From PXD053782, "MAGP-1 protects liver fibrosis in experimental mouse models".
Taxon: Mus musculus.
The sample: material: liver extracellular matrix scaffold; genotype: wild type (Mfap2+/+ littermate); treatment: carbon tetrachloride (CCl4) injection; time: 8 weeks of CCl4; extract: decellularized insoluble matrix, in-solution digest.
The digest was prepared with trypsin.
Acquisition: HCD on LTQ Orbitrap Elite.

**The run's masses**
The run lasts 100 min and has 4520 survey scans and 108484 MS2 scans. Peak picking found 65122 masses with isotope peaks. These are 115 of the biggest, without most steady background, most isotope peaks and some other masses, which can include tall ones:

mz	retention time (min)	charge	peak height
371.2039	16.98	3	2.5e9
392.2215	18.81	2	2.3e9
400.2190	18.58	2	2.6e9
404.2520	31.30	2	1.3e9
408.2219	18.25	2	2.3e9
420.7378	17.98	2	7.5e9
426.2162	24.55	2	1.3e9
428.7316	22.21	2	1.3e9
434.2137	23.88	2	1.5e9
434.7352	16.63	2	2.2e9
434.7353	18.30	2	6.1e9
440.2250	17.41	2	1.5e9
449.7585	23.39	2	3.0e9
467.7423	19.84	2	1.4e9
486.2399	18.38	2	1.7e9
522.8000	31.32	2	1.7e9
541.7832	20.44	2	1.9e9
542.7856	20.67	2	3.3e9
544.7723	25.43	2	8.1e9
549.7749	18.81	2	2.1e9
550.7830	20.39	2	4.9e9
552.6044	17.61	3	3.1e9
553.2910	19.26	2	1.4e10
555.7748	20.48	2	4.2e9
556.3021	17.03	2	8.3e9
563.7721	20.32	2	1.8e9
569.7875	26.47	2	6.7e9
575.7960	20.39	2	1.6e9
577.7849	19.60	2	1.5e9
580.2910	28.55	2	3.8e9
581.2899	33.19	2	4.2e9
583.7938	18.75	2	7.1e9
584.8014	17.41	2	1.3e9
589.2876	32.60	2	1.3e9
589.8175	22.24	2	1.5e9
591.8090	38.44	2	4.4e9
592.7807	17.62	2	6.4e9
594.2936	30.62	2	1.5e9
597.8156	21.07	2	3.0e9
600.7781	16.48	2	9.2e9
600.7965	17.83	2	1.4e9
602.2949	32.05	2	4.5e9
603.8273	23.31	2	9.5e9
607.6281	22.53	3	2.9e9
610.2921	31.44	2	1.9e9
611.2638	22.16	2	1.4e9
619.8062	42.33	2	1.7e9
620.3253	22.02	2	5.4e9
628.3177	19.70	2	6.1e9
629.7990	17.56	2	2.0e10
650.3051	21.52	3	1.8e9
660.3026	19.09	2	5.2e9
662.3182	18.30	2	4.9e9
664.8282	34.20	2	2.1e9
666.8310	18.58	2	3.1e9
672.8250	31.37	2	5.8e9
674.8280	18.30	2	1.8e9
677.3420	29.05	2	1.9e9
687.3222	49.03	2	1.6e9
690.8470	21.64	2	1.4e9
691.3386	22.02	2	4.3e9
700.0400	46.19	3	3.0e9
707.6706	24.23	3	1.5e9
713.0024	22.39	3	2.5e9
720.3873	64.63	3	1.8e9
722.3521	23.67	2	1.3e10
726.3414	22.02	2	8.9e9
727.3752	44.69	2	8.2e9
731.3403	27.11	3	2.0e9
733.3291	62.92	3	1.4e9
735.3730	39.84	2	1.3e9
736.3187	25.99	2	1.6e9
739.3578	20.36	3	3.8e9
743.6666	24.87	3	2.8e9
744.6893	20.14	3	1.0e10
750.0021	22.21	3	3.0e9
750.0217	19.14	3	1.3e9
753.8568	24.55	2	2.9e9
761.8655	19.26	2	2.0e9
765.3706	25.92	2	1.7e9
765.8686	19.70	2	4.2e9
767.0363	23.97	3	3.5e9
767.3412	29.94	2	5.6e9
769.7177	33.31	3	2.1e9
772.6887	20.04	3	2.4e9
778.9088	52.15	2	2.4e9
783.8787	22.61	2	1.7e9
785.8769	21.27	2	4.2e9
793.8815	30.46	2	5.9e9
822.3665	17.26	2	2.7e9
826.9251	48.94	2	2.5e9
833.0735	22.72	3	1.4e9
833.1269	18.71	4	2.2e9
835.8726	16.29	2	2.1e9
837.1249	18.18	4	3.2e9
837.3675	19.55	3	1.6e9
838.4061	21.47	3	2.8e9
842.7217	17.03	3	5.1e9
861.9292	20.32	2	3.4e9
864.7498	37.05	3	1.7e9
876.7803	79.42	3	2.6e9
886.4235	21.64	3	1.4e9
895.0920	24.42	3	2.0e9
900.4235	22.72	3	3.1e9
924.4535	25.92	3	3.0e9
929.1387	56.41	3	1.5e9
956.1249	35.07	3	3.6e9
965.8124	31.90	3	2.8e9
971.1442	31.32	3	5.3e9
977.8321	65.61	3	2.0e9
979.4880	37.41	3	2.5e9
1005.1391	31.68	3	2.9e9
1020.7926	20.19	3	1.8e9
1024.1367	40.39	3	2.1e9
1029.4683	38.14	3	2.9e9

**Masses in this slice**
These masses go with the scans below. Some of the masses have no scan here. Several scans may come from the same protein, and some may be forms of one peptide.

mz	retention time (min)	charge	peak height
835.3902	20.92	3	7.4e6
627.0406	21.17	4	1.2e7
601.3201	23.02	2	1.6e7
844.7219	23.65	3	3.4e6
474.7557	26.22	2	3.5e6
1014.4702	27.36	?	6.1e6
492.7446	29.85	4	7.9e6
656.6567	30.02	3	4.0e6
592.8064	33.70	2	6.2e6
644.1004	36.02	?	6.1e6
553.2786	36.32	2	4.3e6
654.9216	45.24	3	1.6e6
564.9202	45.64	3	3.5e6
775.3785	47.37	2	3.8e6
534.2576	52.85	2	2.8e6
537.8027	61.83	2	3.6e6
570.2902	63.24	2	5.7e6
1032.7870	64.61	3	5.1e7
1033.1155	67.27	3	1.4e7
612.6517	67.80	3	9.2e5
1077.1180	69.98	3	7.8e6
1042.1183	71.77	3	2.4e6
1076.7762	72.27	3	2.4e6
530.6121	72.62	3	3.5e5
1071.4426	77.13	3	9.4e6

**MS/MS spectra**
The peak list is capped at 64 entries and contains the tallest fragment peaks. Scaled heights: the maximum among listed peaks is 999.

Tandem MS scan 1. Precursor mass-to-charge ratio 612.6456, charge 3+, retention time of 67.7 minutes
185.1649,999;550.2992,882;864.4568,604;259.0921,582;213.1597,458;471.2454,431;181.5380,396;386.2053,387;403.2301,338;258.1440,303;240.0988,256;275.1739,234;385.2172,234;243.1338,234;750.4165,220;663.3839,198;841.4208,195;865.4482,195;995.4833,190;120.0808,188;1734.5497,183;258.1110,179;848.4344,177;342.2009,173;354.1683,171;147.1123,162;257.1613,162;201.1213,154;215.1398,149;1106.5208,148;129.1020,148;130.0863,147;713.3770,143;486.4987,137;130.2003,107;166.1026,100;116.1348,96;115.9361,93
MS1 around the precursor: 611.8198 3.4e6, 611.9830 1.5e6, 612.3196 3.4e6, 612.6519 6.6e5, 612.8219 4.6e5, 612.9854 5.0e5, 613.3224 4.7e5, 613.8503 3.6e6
Assigned peaks:
  147.1123 y1 +K
  275.1739 y2 +Q
  403.2301 y3 +Q
  550.2992 y4 +F
  663.3839 y5 +L
  750.4165 y6 +S
  864.4568 y7 +N
  995.4833 y8 +M
  213.1597 b2 +LV
  342.2009 b3 +E
  471.2454 b4 +E
  713.3770 b6 +IE
  841.4208 b7 +Q
  129.1020 y1-H2O
  130.0863 y1-NH3
  257.1613 y2-H2O
  258.1440 y2-NH3
  385.2172 y3-H2O
  386.2053 y3-NH3
  1106.5208 y9-NH3
  185.1649 a2
  201.1213 internal-SL
  215.1398 internal-EI-CO
  240.0988 internal-EQ-H2O
  243.1338 internal-EI
  258.1110 internal-EQ
  259.0921 internal-EE
  120.0808 F immonium
Possible peptides:
1. LVEEIEQMNSLFQQK (very strong)
From: Apoptosis-stimulating of p53 protein 2 (Tp53bp2, Q8CG79)

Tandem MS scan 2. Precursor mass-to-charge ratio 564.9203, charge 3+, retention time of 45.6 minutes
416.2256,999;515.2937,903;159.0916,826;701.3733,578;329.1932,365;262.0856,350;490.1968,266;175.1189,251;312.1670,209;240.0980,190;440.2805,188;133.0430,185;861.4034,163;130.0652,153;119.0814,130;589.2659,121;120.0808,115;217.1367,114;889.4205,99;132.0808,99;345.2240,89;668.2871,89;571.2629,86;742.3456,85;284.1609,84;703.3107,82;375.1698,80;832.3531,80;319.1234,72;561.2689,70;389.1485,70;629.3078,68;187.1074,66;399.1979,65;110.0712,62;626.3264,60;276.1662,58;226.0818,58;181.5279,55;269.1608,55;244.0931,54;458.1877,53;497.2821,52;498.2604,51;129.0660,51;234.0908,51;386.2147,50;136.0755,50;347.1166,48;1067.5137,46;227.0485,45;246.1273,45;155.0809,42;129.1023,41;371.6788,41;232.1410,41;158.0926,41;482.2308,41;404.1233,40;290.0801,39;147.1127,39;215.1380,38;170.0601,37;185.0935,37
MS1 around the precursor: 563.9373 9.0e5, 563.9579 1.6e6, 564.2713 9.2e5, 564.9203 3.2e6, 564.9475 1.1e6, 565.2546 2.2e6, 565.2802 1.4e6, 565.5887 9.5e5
Assigned peaks:
  175.1189 y1 +R
  232.1410 y2 +G
  329.1932 y3 +P
  416.2256 y4 +S
  515.2937 y5 +V
  701.3733 y6 +W
  861.4034 y7 +C(+57.02)
  262.0856 b2 +TC(+57.02)
  375.1698 b3 +I
  490.1968 b4 +D
  589.2659 b5 +V
  703.3107 b6 +N
  832.3531 b7 +E
  158.0926 y1-NH3
  312.1670 y3-NH3
  399.1979 y4-NH3
  497.2821 y5-H2O
  234.0908 a2
  561.2689 a5
  155.0809 internal-PG
  185.0935 internal-SP
  187.1074 internal-VS
  226.0818 internal-NE-H2O
  244.0931 internal-NE
  284.1609 internal-VSP
  290.0801 internal-EC(+57.02)
  319.1234 internal-C(+57.02)W-CO
  347.1166 internal-C(+57.02)W
  389.1485 internal-C(+57.02)ID
  404.1233 internal-NEC(+57.02)
  458.1877 internal-DVNE
  133.0430 C(cam) immonium
  159.0916 W immonium
Possible peptides:
1. TC(+57.02)IDVNEC(+57.02)WVSPGR (very strong)
From: Fibulin-2 (Fbln2, P37889)

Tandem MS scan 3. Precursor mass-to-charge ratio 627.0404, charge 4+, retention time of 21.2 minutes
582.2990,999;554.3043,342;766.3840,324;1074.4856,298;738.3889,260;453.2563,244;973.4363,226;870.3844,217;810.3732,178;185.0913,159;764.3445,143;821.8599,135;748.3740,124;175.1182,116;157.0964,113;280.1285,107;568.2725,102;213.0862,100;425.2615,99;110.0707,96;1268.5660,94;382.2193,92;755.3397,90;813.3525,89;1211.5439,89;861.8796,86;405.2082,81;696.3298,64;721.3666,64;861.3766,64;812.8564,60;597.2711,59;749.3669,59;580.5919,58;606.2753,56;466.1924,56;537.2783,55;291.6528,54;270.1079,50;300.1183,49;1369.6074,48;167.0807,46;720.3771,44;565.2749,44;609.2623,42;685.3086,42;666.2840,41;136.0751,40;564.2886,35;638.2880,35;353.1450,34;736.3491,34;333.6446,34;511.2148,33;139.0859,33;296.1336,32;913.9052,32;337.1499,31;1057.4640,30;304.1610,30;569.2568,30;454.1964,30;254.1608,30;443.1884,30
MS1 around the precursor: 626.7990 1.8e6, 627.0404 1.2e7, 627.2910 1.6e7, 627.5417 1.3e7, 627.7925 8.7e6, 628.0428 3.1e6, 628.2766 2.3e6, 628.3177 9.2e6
Assigned peaks:
  175.1182 y1 +R
  304.1610 y2 +Q(+0.98)
  405.2082 y3 +T
  568.2725 y4 +Y
  696.3298 y5 +Q
  810.3732 y6 +N
  973.4363 y7 +Y
  1074.4856 y8 +T
  1211.5439 y9 +H
  606.2753 y9++
  1268.5660 y10 +G
  1369.6074 y11 +T
  685.3086 y11++
  764.3445 y13++ +GT
  821.8599 y14++ +D
  870.3844 y15++ +P
  580.5919 y15+++
  913.9052 y16++ +S
  254.1608 b2 +RP
  382.2193 b4 +GA
  453.2563 b5 +A
  582.2990 b6 +E
  291.6528 b6++
  766.3840 b8 +PS
  1057.4640 y8-NH3
  597.2711 y9-H2O++
  755.3397 y13-H2O++
  812.8564 y14-H2O++
  861.3766 y15-H2O++
  564.2886 b6-H2O
  565.2749 b6-NH3
  748.3740 b8-H2O
  425.2615 a5
  554.3043 a6
  738.3889 a8
  157.0964 internal-PS-CO
  167.0807 internal-PS-H2O
  185.0913 internal-PS
  213.0862 internal-PD
  270.1079 internal-PDG
  296.1336 internal-TGH
  300.1183 internal-SPD
  454.1964 internal-PSPDG
  110.0707 H immonium
  136.0751 Y immonium
  813.3525 y14-H2O++ isotope
  861.8796 y15-H2O++ isotope
Possible peptides:
1. RPGAAEPSPDGTTGHTYNQYTQ(+0.98)R (very strong)
From: Fibronectin (Fn1, P11276)

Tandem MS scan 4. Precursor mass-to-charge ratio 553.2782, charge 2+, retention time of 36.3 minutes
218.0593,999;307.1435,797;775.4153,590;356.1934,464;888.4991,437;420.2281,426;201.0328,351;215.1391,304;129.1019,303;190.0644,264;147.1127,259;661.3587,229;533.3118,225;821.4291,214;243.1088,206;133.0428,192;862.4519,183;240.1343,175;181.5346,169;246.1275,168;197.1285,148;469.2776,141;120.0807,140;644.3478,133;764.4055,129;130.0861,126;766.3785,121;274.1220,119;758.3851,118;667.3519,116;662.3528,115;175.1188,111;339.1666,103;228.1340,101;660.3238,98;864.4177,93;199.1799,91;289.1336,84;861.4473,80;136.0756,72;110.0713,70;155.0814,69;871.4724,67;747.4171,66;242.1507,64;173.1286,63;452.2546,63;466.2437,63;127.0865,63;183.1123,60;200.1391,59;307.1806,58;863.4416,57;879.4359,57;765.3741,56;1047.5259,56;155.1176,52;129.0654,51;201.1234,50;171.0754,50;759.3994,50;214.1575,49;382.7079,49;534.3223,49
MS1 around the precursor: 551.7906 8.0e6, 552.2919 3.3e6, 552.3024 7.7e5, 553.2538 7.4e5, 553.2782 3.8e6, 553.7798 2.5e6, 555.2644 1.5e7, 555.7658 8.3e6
Assigned peaks:
  147.1127 y1 +K
  307.1435 y2 +C(+57.02)
  420.2281 y3 +L
  533.3118 y4 +L
  775.4153 y6 +NQ
  888.4991 y7 +I
  218.0593 b2 +GC(+57.02)
  129.1019 y1-H2O
  130.0861 y1-NH3
  289.1336 y2-H2O
  644.3478 y5-NH3
  758.3851 y6-NH3
  871.4724 y7-NH3
  190.0644 a2
  200.1391 internal-IN-CO
  228.1340 internal-IN
  242.1507 internal-QL
  243.1088 internal-NQ
  246.1275 internal-C(+57.02)I-CO
  274.1220 internal-C(+57.02)I
  356.1934 internal-INQ
  469.2776 internal-INQL
  133.0428 C(cam) immonium
Possible peptides:
1. GC(+57.02)INQLLC(+57.02)K (very strong)
From: Selenoprotein P (Selenop, P70274)

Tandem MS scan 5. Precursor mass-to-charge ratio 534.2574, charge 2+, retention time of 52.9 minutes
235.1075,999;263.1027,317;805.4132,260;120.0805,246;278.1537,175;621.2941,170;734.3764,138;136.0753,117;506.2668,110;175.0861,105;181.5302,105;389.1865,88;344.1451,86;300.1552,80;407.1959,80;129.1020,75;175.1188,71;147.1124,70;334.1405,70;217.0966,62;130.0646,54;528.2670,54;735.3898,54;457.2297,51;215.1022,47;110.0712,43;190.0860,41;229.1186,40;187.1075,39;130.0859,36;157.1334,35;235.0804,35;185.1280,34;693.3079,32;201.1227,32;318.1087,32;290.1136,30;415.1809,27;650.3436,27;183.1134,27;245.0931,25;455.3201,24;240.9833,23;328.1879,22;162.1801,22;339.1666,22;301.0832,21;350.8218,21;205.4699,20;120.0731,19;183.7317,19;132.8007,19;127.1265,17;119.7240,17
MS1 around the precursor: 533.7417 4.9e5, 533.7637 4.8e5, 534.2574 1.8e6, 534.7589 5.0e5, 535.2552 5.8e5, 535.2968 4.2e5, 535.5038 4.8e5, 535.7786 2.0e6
Assigned peaks:
  147.1124 y1 +K
  278.1537 y2 +M
  407.1959 y3 +E
  506.2668 y4 +V
  621.2941 y5 +D
  734.3764 y6 +L
  805.4132 y7 +A
  263.1027 b2 +DF
  334.1405 b3 +A
  129.1020 y1-H2O
  130.0859 y1-NH3
  389.1865 y3-H2O
  245.0931 b2-H2O
  235.1075 a2
  157.1334 internal-AL-CO
  185.1280 internal-AL
  187.1075 internal-DV-CO
  201.1227 internal-LD-CO
  215.1022 internal-DV
  229.1186 internal-LD
  300.1552 internal-ALD
  328.1879 internal-LDV
  344.1451 internal-DVE
  457.2297 internal-LDVE
  120.0805 F immonium
Possible peptides:
1. DFALDVEMK (very strong)
From: Fibulin-2 (Fbln2, P37889)

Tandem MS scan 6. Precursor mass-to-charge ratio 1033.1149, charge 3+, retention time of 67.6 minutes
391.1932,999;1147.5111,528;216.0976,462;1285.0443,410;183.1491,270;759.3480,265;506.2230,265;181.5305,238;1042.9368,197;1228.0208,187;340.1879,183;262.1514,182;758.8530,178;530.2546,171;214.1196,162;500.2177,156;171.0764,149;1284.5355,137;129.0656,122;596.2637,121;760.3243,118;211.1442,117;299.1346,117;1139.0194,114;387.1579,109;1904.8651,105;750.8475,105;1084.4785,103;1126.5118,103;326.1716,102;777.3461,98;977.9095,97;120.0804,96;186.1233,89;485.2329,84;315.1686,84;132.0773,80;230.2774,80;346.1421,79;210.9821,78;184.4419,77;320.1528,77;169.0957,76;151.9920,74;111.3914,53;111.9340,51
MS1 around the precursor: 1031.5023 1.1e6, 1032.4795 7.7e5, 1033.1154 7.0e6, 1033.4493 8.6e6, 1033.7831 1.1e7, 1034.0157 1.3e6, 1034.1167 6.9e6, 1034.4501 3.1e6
Assigned peaks:
  391.1932 y3 +SRE
  506.2230 y4 +D
  777.3461 y6 +RD
  596.2637 y10++
  758.8530 y13++ +PLD
  977.9095 y16++ +C(+57.02)FM
  1147.5111 y19++ +PIE
  1284.5355 y21++ +NC(+57.02)
  216.0976 b2 +TN
  530.2546 b5 +TNV
  759.3480 y6-H2O
  760.3243 y6-NH3
  299.1346 b3-H2O
  183.1491 internal-PI-CO
  186.1233 internal-NV-CO
  211.1442 internal-PI
  214.1196 internal-NV
  326.1716 internal-PLD
  340.1879 internal-PIE
  500.2177 internal-C(+57.02)PIE
  120.0804 F immonium
  1285.0443 y21++ isotope
Possible peptides:
1. TNTNVNC(+57.02)PIEC(+57.02)FMPLDVQ(+0.98)ADRDDSRE (strong)
From: Fibronectin (Fn1, P11276)

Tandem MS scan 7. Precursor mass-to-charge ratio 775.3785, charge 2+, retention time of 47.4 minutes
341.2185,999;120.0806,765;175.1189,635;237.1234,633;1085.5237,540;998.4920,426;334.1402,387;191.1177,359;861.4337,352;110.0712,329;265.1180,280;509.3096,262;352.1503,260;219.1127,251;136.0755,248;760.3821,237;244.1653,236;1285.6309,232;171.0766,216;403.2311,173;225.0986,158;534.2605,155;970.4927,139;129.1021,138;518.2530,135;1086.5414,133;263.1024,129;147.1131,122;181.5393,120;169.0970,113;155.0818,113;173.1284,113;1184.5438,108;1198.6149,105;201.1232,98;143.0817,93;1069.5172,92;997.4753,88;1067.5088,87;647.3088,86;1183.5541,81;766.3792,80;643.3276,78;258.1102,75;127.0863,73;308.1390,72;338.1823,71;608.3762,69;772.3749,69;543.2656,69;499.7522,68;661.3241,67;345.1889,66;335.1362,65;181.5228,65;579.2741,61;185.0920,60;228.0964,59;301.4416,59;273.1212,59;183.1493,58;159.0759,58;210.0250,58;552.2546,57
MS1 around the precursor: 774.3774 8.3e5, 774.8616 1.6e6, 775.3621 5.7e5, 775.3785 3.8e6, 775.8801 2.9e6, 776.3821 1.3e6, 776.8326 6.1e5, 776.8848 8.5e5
Assigned peaks:
  175.1189 y1 +R
  403.2311 y3 +LD
  518.2530 y4 +D
  647.3088 y5 +E
  760.3821 y6 +L
  861.4337 y7 +T
  998.4920 y8 +H
  499.7522 y8++
  1085.5237 y9 +S
  543.2656 y9++
  1198.6149 y10 +I
  1285.6309 y11 +S
  643.3276 y11++
  265.1180 b2 +TY
  352.1503 b3 +S
  273.1212 y2-NH3
  1067.5088 y9-H2O
  334.1402 b3-H2O
  534.2605 b5-H2O
  772.3749 b7-H2O
  237.1234 a2
  766.3792 p-H2O++
  173.1284 internal-SI-CO
  201.1232 internal-SI
  225.0986 internal-SH
  338.1823 internal-ISH
  110.0712 H immonium
  136.0755 Y immonium
Possible peptides:
1. TYSISHTLEDLDR (very strong)
From: UDP-glucuronosyltransferase 1A9 (Ugt1a9, Q62452)

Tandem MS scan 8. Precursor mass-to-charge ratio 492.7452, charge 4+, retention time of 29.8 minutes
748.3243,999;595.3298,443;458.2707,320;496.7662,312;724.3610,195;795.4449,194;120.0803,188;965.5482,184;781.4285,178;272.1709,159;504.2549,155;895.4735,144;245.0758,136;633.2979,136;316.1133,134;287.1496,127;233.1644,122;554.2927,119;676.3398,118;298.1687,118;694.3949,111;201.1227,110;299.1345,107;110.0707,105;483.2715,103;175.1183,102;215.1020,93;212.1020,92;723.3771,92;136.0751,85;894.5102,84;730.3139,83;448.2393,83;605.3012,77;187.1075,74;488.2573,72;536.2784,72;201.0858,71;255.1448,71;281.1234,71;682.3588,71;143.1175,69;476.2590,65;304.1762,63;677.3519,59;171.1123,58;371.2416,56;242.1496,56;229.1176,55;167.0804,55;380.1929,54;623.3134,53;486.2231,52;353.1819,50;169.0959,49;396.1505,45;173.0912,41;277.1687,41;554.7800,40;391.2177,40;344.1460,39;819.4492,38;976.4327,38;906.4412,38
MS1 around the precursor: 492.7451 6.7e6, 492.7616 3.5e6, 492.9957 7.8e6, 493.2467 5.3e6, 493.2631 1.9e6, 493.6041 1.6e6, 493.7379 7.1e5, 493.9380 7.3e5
Assigned peaks:
  175.1183 y1 +R
  272.1709 y2 +P
  371.2416 y3 +V
  458.2707 y4 +S
  595.3298 y5 +H
  298.1687 y5++
  694.3949 y6 +V
  781.4285 y7 +S
  391.2177 y7++
  895.4735 y8 +N
  448.2393 y8++
  496.7662 y9++ +P
  304.1762 b2 +FR
  504.2549 b4 +AE
  633.2979 b5 +E
  748.3243 b6 +D
  976.4327 b8 +ID
  255.1448 y2-NH3
  488.2573 y9-NH3++
  287.1496 b2-NH3
  730.3139 b6-H2O
  476.2590 a4
  605.3012 a5
  169.0959 internal-SV-H2O
  173.0912 internal-AE-CO
  187.1075 internal-SV
  201.0858 internal-AE
  201.1227 internal-DI-CO
  212.1020 internal-PN
  229.1176 internal-DI
  245.0758 internal-ED
  281.1234 internal-PNS-H2O
  299.1345 internal-PNS
  110.0707 H immonium
  120.0803 F immonium
Possible peptides:
1. FRAEEDIDPNSVHSVPR (very strong)
From: Fibulin-2 (Fbln2, P37889)
Likely interfering peptide: VDEAVAVLQAHQAK [z=3] - b2 215.1020, b3 344.1460, y6 682.3588, y7 795.4449, y8 894.5102, y9 965.5482

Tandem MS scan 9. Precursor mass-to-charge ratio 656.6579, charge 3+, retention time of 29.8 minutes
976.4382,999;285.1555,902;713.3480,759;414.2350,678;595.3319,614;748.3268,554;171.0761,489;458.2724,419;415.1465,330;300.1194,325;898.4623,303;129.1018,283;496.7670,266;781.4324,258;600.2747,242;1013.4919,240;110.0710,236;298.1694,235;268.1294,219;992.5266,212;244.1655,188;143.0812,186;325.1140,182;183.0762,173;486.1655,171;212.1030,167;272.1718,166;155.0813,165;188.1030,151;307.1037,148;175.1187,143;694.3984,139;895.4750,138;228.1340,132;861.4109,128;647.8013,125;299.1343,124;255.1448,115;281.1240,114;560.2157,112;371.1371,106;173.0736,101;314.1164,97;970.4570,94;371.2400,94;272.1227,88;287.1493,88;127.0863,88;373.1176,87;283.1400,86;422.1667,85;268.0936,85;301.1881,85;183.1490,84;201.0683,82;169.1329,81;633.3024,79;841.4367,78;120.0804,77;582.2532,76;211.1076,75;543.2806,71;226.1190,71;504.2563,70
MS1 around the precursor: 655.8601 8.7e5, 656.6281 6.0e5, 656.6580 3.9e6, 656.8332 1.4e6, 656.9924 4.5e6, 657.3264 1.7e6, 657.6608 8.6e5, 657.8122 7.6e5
The same neutral mass as scan 8, in a different charge state and at about the same time. Recurring here: that scan's y3, y4, y5, y5++, y6, y7, y8 and y9++.
Assigned peaks:
  175.1187 y1 +R
  272.1718 y2 +P
  371.2400 y3 +V
  458.2724 y4 +S
  595.3319 y5 +H
  298.1694 y5++
  694.3984 y6 +V
  781.4324 y7 +S
  895.4750 y8 +N
  992.5266 y9 +P
  496.7670 y9++
  504.2563 b4
  633.3024 b5 +E
  748.3268 b6 +D
  861.4109 b7 +I
  976.4382 b8 +D
  255.1448 y2-NH3
  287.1493 b2-NH3
  281.1240 internal-PNS-H2O
  299.1343 internal-PNS
  110.0710 H immonium
  120.0804 F immonium
Possible peptides:
1. FRAEEDIDPNSVHSVPR (very strong)
From: Fibulin-2 (Fbln2, P37889)

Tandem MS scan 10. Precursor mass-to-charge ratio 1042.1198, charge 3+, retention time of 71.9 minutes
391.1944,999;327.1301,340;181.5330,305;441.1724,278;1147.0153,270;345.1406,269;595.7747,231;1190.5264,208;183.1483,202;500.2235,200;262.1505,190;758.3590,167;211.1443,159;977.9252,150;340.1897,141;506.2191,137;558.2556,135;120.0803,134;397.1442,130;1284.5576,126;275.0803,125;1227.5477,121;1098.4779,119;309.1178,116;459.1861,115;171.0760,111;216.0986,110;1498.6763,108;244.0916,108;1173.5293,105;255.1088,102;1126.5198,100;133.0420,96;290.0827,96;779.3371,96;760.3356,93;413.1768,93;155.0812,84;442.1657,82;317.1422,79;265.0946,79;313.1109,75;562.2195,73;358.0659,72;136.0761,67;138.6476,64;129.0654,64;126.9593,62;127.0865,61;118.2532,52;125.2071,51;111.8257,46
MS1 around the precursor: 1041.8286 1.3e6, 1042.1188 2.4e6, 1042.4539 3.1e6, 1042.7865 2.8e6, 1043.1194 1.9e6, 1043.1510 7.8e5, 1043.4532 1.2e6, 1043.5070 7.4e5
Assigned peaks:
  391.1944 y3 +SRE
  506.2191 y4 +D
  1190.5264 y10
  595.7747 y10++
  758.3590 y13++ +PLD
  1098.4779 y18++
  1147.0153 y19++ +P
  244.0916 b2 +(+27.99)-TN
  345.1406 b3 +T
  459.1861 b4 +N
  558.2556 b5 +V
  760.3356 y6-NH3
  1173.5293 y10-NH3
  1498.6763 y13-NH3
  327.1301 b3-H2O
  441.1724 b4-H2O
  216.0986 a2
  317.1422 a3
  183.1483 internal-PI-CO
  211.1443 internal-PI
  275.0803 internal-NC(+57.02)
  290.0827 internal-EC(+57.02)
  340.1897 internal-PIE
  120.0803 F immonium
  133.0420 C(cam) immonium
Possible peptides:
1. (+27.99)-TNTNVNC(+57.02)PIEC(+57.02)FMPLDVQADRDDSRE (weak)
From: Fibronectin (Fn1, P11276), if the peptide is right

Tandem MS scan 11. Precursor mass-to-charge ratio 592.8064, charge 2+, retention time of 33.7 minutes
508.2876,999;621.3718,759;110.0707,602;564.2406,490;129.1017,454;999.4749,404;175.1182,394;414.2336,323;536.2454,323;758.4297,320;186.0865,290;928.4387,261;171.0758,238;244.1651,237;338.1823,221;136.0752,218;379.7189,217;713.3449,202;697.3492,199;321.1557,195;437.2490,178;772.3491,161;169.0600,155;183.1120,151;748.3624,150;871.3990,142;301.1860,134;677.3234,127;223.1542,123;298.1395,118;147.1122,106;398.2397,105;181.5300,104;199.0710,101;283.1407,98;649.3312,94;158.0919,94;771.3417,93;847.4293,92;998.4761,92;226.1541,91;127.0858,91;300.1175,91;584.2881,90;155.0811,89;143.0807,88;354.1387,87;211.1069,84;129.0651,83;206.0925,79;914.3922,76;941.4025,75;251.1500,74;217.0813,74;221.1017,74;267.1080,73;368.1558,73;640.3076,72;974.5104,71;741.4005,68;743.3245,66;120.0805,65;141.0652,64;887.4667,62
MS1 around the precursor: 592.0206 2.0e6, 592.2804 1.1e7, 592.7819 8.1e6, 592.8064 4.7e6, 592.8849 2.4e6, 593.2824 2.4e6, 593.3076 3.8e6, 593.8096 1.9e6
Assigned peaks:
  175.1182 y1 +R
  338.1823 y2 +Y
  437.2490 y3 +V
  508.2876 y4 +A
  621.3718 y5 +I
  758.4297 y6 +H
  379.7189 y6++
  887.4667 y7 +E
  974.5104 y8 +S
  211.1069 b2 +(-17.03)-QV
  298.1395 b3 +S
  564.2406 b5 +EH
  677.3234 b6 +I
  748.3624 b7 +A
  847.4293 b8 +V
  158.0919 y1-NH3
  321.1557 y2-NH3
  741.4005 y6-NH3
  183.1120 a2
  536.2454 a5
  649.3312 a6
  584.2881 p-NH3++
  199.0710 internal-SE-H2O
  217.0813 internal-SE
  223.1542 internal-HI-CO
  251.1500 internal-HI
  267.1080 internal-EH
  354.1387 internal-SEH
  110.0707 H immonium
  136.0752 Y immonium
Possible peptides:
1. (-17.03)-QVSEHIAVYR (very strong)
From: Selenoprotein P (Selenop, P70274)

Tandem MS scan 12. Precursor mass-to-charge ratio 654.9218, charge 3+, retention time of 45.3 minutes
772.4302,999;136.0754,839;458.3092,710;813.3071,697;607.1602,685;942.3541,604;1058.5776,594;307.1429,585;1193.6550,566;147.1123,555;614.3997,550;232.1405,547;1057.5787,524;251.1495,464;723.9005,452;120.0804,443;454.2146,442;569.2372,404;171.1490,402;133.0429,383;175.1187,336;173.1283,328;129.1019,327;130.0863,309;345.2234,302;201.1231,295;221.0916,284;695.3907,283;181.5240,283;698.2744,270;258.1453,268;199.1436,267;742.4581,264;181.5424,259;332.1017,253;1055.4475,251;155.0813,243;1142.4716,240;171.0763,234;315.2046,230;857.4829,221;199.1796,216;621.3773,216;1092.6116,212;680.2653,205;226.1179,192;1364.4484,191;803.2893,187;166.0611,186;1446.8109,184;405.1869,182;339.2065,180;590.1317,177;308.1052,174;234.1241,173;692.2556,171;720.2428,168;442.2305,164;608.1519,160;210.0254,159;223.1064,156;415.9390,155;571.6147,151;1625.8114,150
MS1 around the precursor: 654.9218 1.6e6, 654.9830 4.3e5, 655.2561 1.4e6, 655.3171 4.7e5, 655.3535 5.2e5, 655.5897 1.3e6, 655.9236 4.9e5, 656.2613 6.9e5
Assigned peaks:
  147.1123 y1 +K
  307.1429 y2 +C(+57.02)
  454.2146 y3 +F
  569.2372 y4 +D
  698.2744 y5 +E
  813.3071 y6 +D
  942.3541 y7 +E
  1055.4475 y8 +L
  1142.4716 y9 +S
  332.1017 b3 +C(+57.02)GN
  607.1602 b5 +C(+57.02)N(+0.98)
  720.2428 b6 +L
  129.1019 y1-H2O
  130.0863 y1-NH3
  680.2653 y5-H2O
  590.1317 b5-NH3
  803.2893 b7-H2O
  133.0429 a1
  120.0804 F immonium
Possible peptides:
1. C(+57.02)GNC(+57.02)N(+0.98)LTSLEDEDFC(+57.02)K (strong)
2. C(+57.02)GN(+0.98)C(+57.02)NLTSLEDEDFC(+57.02)K (very weak)
From: Selenoprotein P (Selenop, P70274)

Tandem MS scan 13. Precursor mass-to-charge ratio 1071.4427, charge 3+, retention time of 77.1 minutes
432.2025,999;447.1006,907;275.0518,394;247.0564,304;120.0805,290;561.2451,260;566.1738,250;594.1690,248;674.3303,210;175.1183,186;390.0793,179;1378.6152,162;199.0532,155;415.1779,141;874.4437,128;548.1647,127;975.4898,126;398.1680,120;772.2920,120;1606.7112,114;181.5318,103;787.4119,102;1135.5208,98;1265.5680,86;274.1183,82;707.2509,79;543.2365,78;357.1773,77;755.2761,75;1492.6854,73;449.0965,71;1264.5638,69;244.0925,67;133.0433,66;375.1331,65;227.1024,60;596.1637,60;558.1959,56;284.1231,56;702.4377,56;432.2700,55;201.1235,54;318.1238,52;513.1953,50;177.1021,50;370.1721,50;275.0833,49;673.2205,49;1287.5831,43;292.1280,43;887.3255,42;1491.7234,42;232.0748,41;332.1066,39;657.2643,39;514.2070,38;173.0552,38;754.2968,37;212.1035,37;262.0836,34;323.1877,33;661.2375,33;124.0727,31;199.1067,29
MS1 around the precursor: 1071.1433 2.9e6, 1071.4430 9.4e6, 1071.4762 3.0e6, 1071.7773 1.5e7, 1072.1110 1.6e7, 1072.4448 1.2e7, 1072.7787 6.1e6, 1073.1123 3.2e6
Assigned peaks:
  175.1183 y1 +R
  432.2025 y3 +PC(+57.02)
  561.2451 y4 +E
  674.3303 y5 +L
  787.4119 y6 +L
  874.4437 y7 +S
  975.4898 y8 +T
  1135.5208 y9 +C(+57.02)
  1264.5638 y10 +E
  1378.6152 y11 +N
  1606.7112 y13 +DI
  275.0518 b2 +C(+39.99)M
  390.0793 b3 +D
  447.1006 b4 +G
  594.1690 b5 +F
  707.2509 b6 +L
  318.1238 y2-NH3
  415.1779 y3-NH3
  543.2365 y4-H2O
  247.0564 a2
  566.1738 a5
  173.0552 internal-DG
  199.1067 internal-PE-CO
  201.1235 internal-SL
  227.1024 internal-PE
  244.0925 internal-QD
  262.0836 internal-C(+57.02)T
  284.1231 internal-PEG
  357.1773 internal-LQD
  375.1331 internal-C(+57.02)VD
  398.1680 internal-PEGN
  558.1959 internal-PEGNC(+57.02)
  657.2643 internal-PEGNC(+57.02)V
  120.0805 F immonium
  133.0433 C(cam) immonium
  1265.5680 y10 isotope
Possible peptides:
1. C(+39.99)MDGFLQDPEGNC(+57.02)VDINEC(+57.02)TSLLEPC(+57.02)R (moderate)
From: Fibulin-2 (Fbln2, P37889), if the peptide is right

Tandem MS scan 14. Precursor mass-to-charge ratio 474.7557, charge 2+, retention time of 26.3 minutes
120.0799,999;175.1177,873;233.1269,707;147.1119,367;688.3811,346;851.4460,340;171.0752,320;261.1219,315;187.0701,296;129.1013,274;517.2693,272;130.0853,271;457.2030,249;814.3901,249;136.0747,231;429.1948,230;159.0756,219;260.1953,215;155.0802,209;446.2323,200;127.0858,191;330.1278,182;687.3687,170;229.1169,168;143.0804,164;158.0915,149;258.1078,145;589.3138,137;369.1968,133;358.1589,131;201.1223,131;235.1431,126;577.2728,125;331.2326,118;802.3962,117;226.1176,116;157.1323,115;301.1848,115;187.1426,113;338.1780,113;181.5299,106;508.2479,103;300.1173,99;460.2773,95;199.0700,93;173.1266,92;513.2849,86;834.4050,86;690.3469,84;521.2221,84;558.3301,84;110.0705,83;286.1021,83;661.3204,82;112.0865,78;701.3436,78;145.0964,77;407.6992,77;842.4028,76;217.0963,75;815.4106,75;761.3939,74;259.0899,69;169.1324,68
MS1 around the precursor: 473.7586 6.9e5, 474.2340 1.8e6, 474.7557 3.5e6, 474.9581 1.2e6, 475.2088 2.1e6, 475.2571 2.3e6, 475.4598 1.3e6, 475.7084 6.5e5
Assigned peaks:
  147.1119 y1 +K
  260.1953 y2 +I
  331.2326 y3 +A
  460.2773 y4 +E
  589.3138 y5 +E
  688.3811 y6 +V
  851.4460 y7 +Y
  261.1219 b2 +PY
  802.3962 b7
  129.1013 y1-H2O
  130.0853 y1-NH3
  233.1269 a2
  330.1278 internal-EEA
  358.1589 internal-VEE
  429.1948 internal-VEEA
  521.2221 internal-YVEE
  136.0747 Y immonium
Possible peptides:
1. PYVEEAIK (very strong)
From: Selenoprotein P (Selenop, P70274)

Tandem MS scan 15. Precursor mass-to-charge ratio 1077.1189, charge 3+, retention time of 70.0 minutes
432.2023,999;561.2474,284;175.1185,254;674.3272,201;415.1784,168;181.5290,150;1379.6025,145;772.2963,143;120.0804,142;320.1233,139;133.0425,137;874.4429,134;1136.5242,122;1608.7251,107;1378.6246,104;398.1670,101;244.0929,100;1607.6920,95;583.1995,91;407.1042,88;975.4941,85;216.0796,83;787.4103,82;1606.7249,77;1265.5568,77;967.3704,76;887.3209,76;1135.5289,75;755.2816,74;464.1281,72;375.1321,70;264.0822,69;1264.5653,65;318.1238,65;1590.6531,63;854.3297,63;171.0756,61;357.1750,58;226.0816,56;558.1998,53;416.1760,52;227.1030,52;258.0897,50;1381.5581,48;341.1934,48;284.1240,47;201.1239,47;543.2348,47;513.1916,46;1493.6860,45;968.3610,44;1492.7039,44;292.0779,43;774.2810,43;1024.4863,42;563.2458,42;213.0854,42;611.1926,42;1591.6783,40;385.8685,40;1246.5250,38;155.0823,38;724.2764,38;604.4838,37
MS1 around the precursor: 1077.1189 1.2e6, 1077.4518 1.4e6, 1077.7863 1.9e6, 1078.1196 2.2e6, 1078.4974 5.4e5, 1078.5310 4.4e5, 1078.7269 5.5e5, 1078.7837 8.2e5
Assigned peaks:
  175.1185 y1 +R
  432.2023 y3 +PC(+57.02)
  561.2474 y4 +E
  674.3272 y5 +L
  787.4103 y6 +L
  874.4429 y7 +S
  975.4941 y8 +T
  1135.5289 y9 +C(+57.02)
  1264.5653 y10 +E
  1378.6246 y11 +N
  1606.7249 y13 +DI
  292.0779 b2 +C(+57.02)M
  407.1042 b3 +D
  464.1281 b4 +G
  611.1926 b5 +F
  724.2764 b6 +L
  967.3704 b8 +QD
  318.1238 y2-NH3
  415.1784 y3-NH3
  543.2348 y4-H2O
  133.0425 a1
  264.0822 a2
  583.1995 a5
  201.1239 internal-SL
  213.0854 internal-DP
  227.1030 internal-PE
  244.0929 internal-QD
  258.0897 internal-PC(+57.02)
  284.1240 internal-PEG
  320.1233 internal-DGF
  357.1750 internal-LQD
  375.1321 internal-C(+57.02)VD
  398.1670 internal-PEGN
  558.1998 internal-PEGNC(+57.02)
  120.0804 F immonium
Possible peptides:
1. C(+57.02)MDGFLQDPEGNC(+57.02)VDINEC(+57.02)TSLLEPC(+57.02)R (very strong)
From: Fibulin-2 (Fbln2, P37889)

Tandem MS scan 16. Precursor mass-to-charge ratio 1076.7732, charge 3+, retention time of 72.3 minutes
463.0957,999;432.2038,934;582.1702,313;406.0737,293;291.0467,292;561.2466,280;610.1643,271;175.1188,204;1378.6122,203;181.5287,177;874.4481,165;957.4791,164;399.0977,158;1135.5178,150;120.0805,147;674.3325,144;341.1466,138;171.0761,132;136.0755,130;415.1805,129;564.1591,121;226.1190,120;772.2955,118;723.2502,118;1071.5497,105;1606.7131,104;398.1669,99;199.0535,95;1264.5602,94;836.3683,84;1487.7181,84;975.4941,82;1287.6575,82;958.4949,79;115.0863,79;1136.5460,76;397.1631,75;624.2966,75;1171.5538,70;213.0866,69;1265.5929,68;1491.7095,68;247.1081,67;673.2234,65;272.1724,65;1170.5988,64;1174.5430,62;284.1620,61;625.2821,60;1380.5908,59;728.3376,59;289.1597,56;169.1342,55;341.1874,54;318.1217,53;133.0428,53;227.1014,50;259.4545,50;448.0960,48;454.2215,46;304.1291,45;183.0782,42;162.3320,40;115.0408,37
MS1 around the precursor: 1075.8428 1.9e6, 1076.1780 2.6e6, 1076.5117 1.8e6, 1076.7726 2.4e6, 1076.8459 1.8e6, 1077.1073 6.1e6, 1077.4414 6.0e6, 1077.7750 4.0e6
Compared with scan 15, the neutral mass is about 1.04 Da lighter. The peaks in common include that scan's y4, y5, y7, y8, y9, y10, y11 and y13. Moved by the same mass: scan 15's b2 to 291.0467, b3 to 406.0737, b4 to 463.0957, b5 to 610.1643, b6 to 723.2502.
Assigned peaks:
  175.1188 y1 +R
  432.2038 y3 +PC(+57.02)
  561.2466 y4 +E
  674.3325 y5 +L
  874.4481 y7 +SL
  975.4941 y8 +T
  1135.5178 y9 +C(+57.02)
  1264.5602 y10 +E
  1378.6122 y11 +N
  1491.7095 y12 +I
  1606.7131 y13 +D
  291.0467 b2 +C(+39.99)M(+15.99)
  406.0737 b3 +D
  463.0957 b4 +G
  610.1643 b5 +F
  723.2502 b6 +L
  318.1217 y2-NH3
  415.1805 y3-NH3
  957.4791 y8-H2O
  399.0977 b4-CH4SO
  582.1702 a5
  213.0866 internal-DP
  227.1014 internal-PE
  341.1466 internal-QDP
  398.1669 internal-PEGN
  120.0805 F immonium
  133.0428 C(cam) immonium
Possible peptides:
1. C(+39.99)M(+15.99)DGFLQDPEGNC(+57.02)VDINEC(+57.02)TSLLEPC(+57.02)R (strong)
From: Fibulin-2 (Fbln2, P37889)

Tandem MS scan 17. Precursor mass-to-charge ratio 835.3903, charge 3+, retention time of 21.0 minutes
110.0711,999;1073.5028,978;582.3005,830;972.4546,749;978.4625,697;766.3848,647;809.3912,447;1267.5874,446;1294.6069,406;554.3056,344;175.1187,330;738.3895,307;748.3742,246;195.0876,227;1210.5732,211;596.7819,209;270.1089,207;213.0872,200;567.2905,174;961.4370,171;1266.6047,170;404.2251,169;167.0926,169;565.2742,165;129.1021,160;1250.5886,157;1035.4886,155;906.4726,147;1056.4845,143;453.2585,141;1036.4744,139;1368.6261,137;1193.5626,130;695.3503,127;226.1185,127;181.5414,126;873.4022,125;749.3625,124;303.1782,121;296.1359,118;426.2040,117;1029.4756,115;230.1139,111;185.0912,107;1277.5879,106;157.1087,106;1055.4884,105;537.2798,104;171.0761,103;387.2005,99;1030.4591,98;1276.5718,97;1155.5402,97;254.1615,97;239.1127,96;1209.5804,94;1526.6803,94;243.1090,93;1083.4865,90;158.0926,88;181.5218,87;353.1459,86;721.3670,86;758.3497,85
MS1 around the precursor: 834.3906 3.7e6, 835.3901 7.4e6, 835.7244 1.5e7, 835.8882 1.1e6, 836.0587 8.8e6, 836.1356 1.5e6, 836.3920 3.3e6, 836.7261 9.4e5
Compared with scan 3, this peptide measures about 0.98 Da lighter. The peaks in common include that scan's b2, b5, b6, b8 and y1. Moved by the same mass: scan 3's y2 to 303.1782, y3 to 404.2251, y4 to 567.2905, y5 to 695.3503, y6 to 809.3912.
Assigned peaks:
  175.1187 y1 +R
  303.1782 y2 +Q
  404.2251 y3 +T
  567.2905 y4 +Y
  695.3503 y5 +Q
  809.3912 y6 +N
  972.4546 y7 +Y
  1073.5028 y8 +T
  1210.5732 y9 +H
  1267.5874 y10 +G
  1368.6261 y11 +T
  254.1615 b2 +RP
  453.2585 b5 +GAA
  582.3005 b6 +E
  766.3848 b8 +PS
  978.4625 b10 +PD
  1035.4886 b11 +G
  1294.6069 b14 +TTG
  157.1087 y1-H2O
  158.0926 y1-NH3
  387.2005 y3-NH3
  1055.4884 y8-H2O
  1056.4845 y8-NH3
  596.7819 y9-H2O++
  565.2742 b6-NH3
  748.3742 b8-H2O
  749.3625 b8-NH3
  961.4370 b10-NH3
  1277.5879 b14-NH3
  758.3497 b16-NH3++
  554.3056 a6
  738.3895 a8
  1266.6047 a14
  167.0926 internal-GH-CO
  185.0912 internal-PS
  195.0876 internal-GH
  213.0872 internal-PD
  226.1185 internal-PGA
  230.1139 internal-TQ
  239.1127 internal-HT
  243.1090 internal-NQ
  270.1089 internal-PDG
  296.1359 internal-TGH
  110.0711 H immonium
Possible peptides:
1. RPGAAEPSPDGTTGHTYNQYTQR (very strong)
From: Fibronectin (Fn1, P11276)

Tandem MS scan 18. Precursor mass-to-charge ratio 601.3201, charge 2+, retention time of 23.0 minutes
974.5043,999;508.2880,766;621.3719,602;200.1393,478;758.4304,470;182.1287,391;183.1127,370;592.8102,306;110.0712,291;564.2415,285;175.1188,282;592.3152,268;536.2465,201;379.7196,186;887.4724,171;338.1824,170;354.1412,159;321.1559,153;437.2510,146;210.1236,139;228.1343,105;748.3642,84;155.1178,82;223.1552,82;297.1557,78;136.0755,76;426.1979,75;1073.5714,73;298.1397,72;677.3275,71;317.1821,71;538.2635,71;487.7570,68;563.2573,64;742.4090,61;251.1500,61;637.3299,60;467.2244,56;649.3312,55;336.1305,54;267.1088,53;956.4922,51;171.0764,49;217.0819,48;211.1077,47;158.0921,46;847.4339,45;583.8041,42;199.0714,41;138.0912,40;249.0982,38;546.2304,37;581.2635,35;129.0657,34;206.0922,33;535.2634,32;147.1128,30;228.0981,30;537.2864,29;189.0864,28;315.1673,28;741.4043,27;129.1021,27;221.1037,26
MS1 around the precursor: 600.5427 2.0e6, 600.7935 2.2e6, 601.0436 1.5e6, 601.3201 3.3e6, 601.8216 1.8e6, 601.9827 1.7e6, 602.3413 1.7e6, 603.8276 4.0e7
Relative to scan 11, this peptide measures about 17.03 Da heavier. The peaks in common include scan 11's y2, y3, y4, y5, y6, y6++, y7 and y8. Shifted by that mass: scan 11's b2 to 228.1343, b3 to 315.1673, b5 to 581.2635.
Assigned peaks:
  175.1188 y1 +R
  338.1824 y2 +Y
  437.2510 y3 +V
  508.2880 y4 +A
  621.3719 y5 +I
  758.4304 y6 +H
  379.7196 y6++
  887.4724 y7 +E
  974.5043 y8 +S
  487.7570 y8++
  1073.5714 y9 +V
  537.2864 y9++
  228.1343 b2 +QV
  315.1673 b3 +S
  581.2635 b5 +EH
  158.0921 y1-NH3
  321.1559 y2-NH3
  741.4043 y6-NH3
  956.4922 y8-H2O
  210.1236 b2-H2O
  211.1077 b2-NH3
  297.1557 b3-H2O
  298.1397 b3-NH3
  426.1979 b4-H2O
  563.2573 b5-H2O
  564.2415 b5-NH3
  677.3275 b6-NH3
  748.3642 b7-NH3
  847.4339 b8-NH3
  200.1393 a2
  592.3152 p-H2O++
  592.8102 p-NH3++
  189.0864 internal-SE-CO
  199.0714 internal-SE-H2O
  217.0819 internal-SE
  223.1552 internal-HI-CO
  249.0982 internal-EH-H2O
  251.1500 internal-HI
  267.1088 internal-EH
  336.1305 internal-SEH-H2O
  354.1412 internal-SEH
  467.2244 internal-SEHI
  110.0712 H immonium
  136.0755 Y immonium
Possible peptides:
1. QVSEHIAVYR (very strong)
From: Selenoprotein P (Selenop, P70274)

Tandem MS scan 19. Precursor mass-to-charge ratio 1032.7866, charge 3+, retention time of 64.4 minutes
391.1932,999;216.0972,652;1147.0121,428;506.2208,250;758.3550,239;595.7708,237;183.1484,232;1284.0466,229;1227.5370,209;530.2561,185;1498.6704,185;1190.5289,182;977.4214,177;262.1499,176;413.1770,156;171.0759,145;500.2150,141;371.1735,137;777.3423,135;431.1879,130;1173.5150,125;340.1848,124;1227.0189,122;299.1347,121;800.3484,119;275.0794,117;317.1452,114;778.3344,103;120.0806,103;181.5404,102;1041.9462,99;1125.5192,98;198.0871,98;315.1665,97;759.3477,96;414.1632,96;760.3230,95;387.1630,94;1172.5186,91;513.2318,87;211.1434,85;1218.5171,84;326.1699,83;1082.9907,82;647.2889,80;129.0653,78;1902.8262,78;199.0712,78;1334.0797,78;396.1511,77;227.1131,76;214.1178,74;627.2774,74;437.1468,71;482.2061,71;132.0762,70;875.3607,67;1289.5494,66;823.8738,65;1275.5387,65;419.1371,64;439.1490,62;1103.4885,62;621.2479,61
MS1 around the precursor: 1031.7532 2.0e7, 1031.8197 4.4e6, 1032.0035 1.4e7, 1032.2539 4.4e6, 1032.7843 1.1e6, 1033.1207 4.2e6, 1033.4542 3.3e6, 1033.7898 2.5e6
Relative to scan 6, the neutral mass is about 0.98 Da lighter. The peaks in common include scan 6's b2, b5, y3, y4 and y6. Moved by the same mass, divided by the ion's charge: scan 6's y10++ to 595.7708, y13++ to 758.3550, y16++ to 977.4214, y19++ to 1147.0121, y21++ to 1284.0466.
Assigned peaks:
  391.1932 y3 +SRE
  506.2208 y4 +D
  621.2479 y5 +D
  777.3423 y6 +R
  482.2061 y8++ +AD
  1190.5289 y10 +VQ
  595.7708 y10++
  758.3550 y13++ +PLD
  823.8738 y14++ +M
  977.4214 y16++ +C(+57.02)F
  1041.9462 y17++ +E
  1147.0121 y19++ +PI
  1227.0189 y20++ +C(+57.02)
  1284.0466 y21++ +N
  216.0972 b2 +TN
  317.1452 b3 +T
  431.1879 b4 +N
  530.2561 b5 +V
  760.3230 y6-NH3
  1172.5186 y10-H2O
  1173.5150 y10-NH3
  1498.6704 y13-NH3
  1218.5171 y20-NH3++
  1275.5387 y21-NH3++
  198.0871 b2-H2O
  199.0712 b2-NH3
  299.1347 b3-H2O
  413.1770 b4-H2O
  414.1632 b4-NH3
  513.2318 b5-NH3
  627.2774 b6-NH3
  183.1484 internal-PI-CO
  211.1434 internal-PI
  214.1178 internal-NV
  275.0794 internal-NC(+57.02)
  315.1665 internal-TNV
  326.1699 internal-PLD
  340.1848 internal-PIE
  371.1735 internal-C(+57.02)PI
  387.1630 internal-DRD
  419.1371 internal-EC(+57.02)F-H2O
  437.1468 internal-EC(+57.02)F
  439.1490 internal-C(+57.02)FM
  500.2150 internal-C(+57.02)PIE
  647.2889 internal-PIEC(+57.02)F
  120.0806 F immonium
Possible peptides:
1. TNTNVNC(+57.02)PIEC(+57.02)FMPLDVQADRDDSRE (very strong)
From: Fibronectin (Fn1, P11276)

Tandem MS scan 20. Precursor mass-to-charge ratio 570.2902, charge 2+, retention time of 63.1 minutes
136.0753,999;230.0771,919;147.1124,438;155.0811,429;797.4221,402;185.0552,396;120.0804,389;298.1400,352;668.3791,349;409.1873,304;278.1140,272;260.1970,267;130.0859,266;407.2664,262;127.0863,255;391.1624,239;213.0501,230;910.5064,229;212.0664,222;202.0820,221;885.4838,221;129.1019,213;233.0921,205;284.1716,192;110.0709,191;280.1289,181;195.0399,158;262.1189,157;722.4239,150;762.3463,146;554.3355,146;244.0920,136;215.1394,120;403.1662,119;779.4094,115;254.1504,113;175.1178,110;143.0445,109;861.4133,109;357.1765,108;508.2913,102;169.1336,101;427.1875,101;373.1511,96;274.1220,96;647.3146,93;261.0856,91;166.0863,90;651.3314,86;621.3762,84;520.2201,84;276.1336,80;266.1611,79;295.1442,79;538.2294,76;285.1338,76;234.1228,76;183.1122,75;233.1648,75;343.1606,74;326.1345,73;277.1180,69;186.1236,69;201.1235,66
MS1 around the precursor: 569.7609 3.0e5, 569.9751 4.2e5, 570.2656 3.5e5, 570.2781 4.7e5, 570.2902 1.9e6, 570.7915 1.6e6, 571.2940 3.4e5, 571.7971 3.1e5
Assigned peaks:
  147.1124 y1 +K
  260.1970 y2 +I
  407.2664 y3 +F
  554.3355 y4 +F
  668.3791 y5 +N
  797.4221 y6 +E
  910.5064 y7 +L
  230.0771 b2 +DN
  343.1606 b3 +L
  129.1019 y1-H2O
  130.0859 y1-NH3
  779.4094 y6-H2O
  212.0664 b2-H2O
  213.0501 b2-NH3
  326.1345 b3-NH3
  202.0820 a2
  357.1765 internal-NLE
  373.1511 internal-ENF-H2O
  391.1624 internal-ENF
  409.1873 internal-NFF
  538.2294 internal-ENFF
  120.0804 F immonium
Possible peptides:
1. DNLENFFIK (very strong)
From: UDP-glucuronosyltransferase 2B17 (Ugt2b17, P17717)

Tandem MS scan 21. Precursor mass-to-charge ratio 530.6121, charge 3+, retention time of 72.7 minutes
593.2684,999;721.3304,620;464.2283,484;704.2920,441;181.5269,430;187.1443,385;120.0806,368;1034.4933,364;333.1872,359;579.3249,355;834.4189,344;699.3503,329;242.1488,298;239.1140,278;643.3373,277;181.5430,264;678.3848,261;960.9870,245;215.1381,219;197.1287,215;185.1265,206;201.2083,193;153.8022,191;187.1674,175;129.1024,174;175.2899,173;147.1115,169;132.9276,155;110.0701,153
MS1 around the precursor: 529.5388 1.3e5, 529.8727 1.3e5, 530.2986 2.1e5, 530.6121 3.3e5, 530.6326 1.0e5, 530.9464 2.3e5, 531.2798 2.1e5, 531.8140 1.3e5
Assigned peaks:
  333.1872 y3 +ASR
  464.2283 y4 +M
  593.2684 y5 +E
  721.3304 y6 +Q
  834.4189 y7 +L
  1034.4933 y9 +AE
Possible peptides:
1. LDLTLAELQEMASR (strong)
From: Apoptosis-stimulating of p53 protein 2 (Tp53bp2, Q8CG79)

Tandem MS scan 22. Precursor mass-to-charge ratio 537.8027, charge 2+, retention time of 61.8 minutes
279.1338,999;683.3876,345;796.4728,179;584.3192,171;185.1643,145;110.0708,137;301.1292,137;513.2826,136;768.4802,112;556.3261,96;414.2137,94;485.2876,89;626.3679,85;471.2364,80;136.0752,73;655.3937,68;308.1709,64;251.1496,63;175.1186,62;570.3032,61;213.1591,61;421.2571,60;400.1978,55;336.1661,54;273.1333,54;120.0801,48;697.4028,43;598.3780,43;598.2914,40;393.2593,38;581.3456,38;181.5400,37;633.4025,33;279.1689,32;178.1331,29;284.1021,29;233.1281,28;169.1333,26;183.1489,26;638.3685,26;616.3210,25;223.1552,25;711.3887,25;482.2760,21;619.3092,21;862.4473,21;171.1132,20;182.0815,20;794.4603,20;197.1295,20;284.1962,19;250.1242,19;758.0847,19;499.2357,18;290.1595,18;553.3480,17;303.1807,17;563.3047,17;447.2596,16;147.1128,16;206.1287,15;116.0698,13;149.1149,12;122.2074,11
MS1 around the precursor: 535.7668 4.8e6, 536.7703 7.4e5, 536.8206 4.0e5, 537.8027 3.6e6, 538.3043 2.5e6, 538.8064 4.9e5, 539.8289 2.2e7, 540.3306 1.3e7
Assigned peaks:
  182.0815 y1 +Y
  279.1338 y2 +P
  862.4473 y7
  213.1591 b2 +LV
  513.2826 b4 +YH
  626.3679 b5 +L
  683.3876 b6 +G
  796.4728 b7 +L
  185.1643 a2
  485.2876 a4
  655.3937 a6
  768.4802 a7
  171.1132 internal-LG
  223.1552 internal-HL-CO
  251.1496 internal-HL
  273.1333 internal-YH-CO
  284.1962 internal-LGL
  301.1292 internal-YH
  308.1709 internal-HLG
  400.1978 internal-VYH
  414.2137 internal-YHL
  421.2571 internal-HLGL
  471.2364 internal-YHLG
  110.0708 H immonium
  136.0752 Y immonium
Possible peptides:
1. LVYHLGLPY (very strong)
From: Selenoprotein P (Selenop, P70274)

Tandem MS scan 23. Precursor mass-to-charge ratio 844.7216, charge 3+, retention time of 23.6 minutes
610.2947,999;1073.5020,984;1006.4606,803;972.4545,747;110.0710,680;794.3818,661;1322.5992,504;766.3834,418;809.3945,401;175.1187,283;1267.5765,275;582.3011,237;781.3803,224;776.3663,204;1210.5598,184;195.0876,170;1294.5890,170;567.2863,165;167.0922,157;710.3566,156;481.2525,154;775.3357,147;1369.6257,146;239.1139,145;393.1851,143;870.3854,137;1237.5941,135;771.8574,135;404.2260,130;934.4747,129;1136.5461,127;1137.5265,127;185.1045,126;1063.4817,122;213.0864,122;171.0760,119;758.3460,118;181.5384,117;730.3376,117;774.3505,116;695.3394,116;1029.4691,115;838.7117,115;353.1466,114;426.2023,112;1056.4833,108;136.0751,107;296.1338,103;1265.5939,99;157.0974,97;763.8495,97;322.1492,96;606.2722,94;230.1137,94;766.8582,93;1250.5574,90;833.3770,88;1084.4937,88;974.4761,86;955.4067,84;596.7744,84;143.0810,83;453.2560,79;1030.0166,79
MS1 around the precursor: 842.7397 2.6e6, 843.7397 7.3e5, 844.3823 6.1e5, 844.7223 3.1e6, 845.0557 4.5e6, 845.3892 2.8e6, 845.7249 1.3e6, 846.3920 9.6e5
Against scan 17, this peptide measures about 27.99 Da heavier. Shared peaks include that scan's y3, y4, y5, y6, y7, y8, y9 and y10. Moved by the same mass: scan 17's b5 to 481.2525, b6 to 610.2947, b8 to 794.3818, b10 to 1006.4606, b11 to 1063.4817.
Assigned peaks:
  175.1187 y1 +R
  404.2260 y3 +TQ
  567.2863 y4 +Y
  695.3394 y5 +Q
  809.3945 y6 +N
  972.4545 y7 +Y
  1073.5020 y8 +T
  1210.5598 y9 +H
  1267.5765 y10 +G
  763.8495 y13++ +GTT
  185.1045 b1 +(+27.99)-R
  481.2525 b5
  610.2947 b6 +E
  794.3818 b8 +PS
  1006.4606 b10 +PD
  1063.4817 b11 +G
  1265.5939 b13 +TT
  1322.5992 b14 +G
  730.3376 b15++ +H
  1056.4833 y8-NH3
  596.7744 y9-H2O++
  1250.5574 y10-NH3
  322.1492 b3-NH3
  393.1851 b4-NH3
  776.3663 b8-H2O
  771.8574 b16-H2O++
  453.2560 a5
  582.3011 a6
  766.3834 a8
  838.7117 p-H2O+++
  143.0810 internal-AA
  167.0922 internal-GH-CO
  195.0876 internal-GH
  213.0864 internal-PD
  230.1137 internal-TQ
  239.1139 internal-HT
  296.1338 internal-TGH
  426.2023 internal-PGAAE
  110.0710 H immonium
  136.0751 Y immonium
Possible peptides:
1. (+27.99)-RPGAAEPSPDGTTGHTYNQYTQR (strong)
From: Fibronectin (Fn1, P11276)

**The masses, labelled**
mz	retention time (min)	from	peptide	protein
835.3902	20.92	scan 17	RPGAAEPSPDGTTGHTYNQYTQR	Fn1
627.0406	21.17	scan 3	RPGAAEPSPDGTTGHTYNQYTQ(+0.98)R	Fn1
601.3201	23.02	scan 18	QVSEHIAVYR	Selenop
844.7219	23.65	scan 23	(+27.99)-RPGAAEPSPDGTTGHTYNQYTQR	Fn1
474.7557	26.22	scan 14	PYVEEAIK	Selenop
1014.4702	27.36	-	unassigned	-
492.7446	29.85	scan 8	FRAEEDIDPNSVHSVPR	Fbln2
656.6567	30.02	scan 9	FRAEEDIDPNSVHSVPR	Fbln2
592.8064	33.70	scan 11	(-17.03)-QVSEHIAVYR	Selenop
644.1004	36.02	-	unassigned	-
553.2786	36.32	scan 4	GC(+57.02)INQLLC(+57.02)K	Selenop
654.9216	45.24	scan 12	C(+57.02)GNC(+57.02)N(+0.98)LTSLEDEDFC(+57.02)K	Selenop
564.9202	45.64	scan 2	TC(+57.02)IDVNEC(+57.02)WVSPGR	Fbln2
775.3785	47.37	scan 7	TYSISHTLEDLDR	Ugt1a9
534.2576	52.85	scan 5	DFALDVEMK	Fbln2
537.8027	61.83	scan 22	LVYHLGLPY	Selenop
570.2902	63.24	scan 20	DNLENFFIK	Ugt2b17
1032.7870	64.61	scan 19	TNTNVNC(+57.02)PIEC(+57.02)FMPLDVQADRDDSRE	Fn1
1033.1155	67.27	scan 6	TNTNVNC(+57.02)PIEC(+57.02)FMPLDVQ(+0.98)ADRDDSRE	Fn1
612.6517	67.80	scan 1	LVEEIEQMNSLFQQK	Tp53bp2
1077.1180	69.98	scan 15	C(+57.02)MDGFLQDPEGNC(+57.02)VDINEC(+57.02)TSLLEPC(+57.02)R	Fbln2
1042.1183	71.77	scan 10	(+27.99)-TNTNVNC(+57.02)PIEC(+57.02)FMPLDVQADRDDSRE (only a guess)	Fn1, if the peptide is right
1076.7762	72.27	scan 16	C(+39.99)M(+15.99)DGFLQDPEGNC(+57.02)VDINEC(+57.02)TSLLEPC(+57.02)R	Fbln2
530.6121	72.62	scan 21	LDLTLAELQEMASR	Tp53bp2
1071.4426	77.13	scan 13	C(+39.99)MDGFLQDPEGNC(+57.02)VDINEC(+57.02)TSLLEPC(+57.02)R (uncertain)	Fbln2, if the peptide is right

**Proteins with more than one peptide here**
- Scans 1 and 21: 2 peptides of Apoptosis-stimulating of p53 protein 2 (Tp53bp2, Q8CG79). These scans cover residues 124-137 and 210-224 of its 1128 residues.
- Scans 2, 5, 8, 9, 15 and 16: 4 peptides of Fibulin-2 (Fbln2, P37889). These scans cover residues 405-421, 833-859, 935-948 and 1190-1198 of its 1221 residues. Scan 13 may belong here too.
- Scans 3, 6, 17, 19 and 23: 2 peptides of Fibronectin (Fn1, P11276). These scans cover residues 2425-2447 and 2452-2477 of its 2477 residues. Scan 10 may belong here too.
- Scans 4, 11, 12, 14, 18 and 22: 5 peptides of Selenoprotein P (Selenop, P70274). These scans cover residues 106-115, 143-151, 157-164, 172-187 and 280-288 of its 380 residues.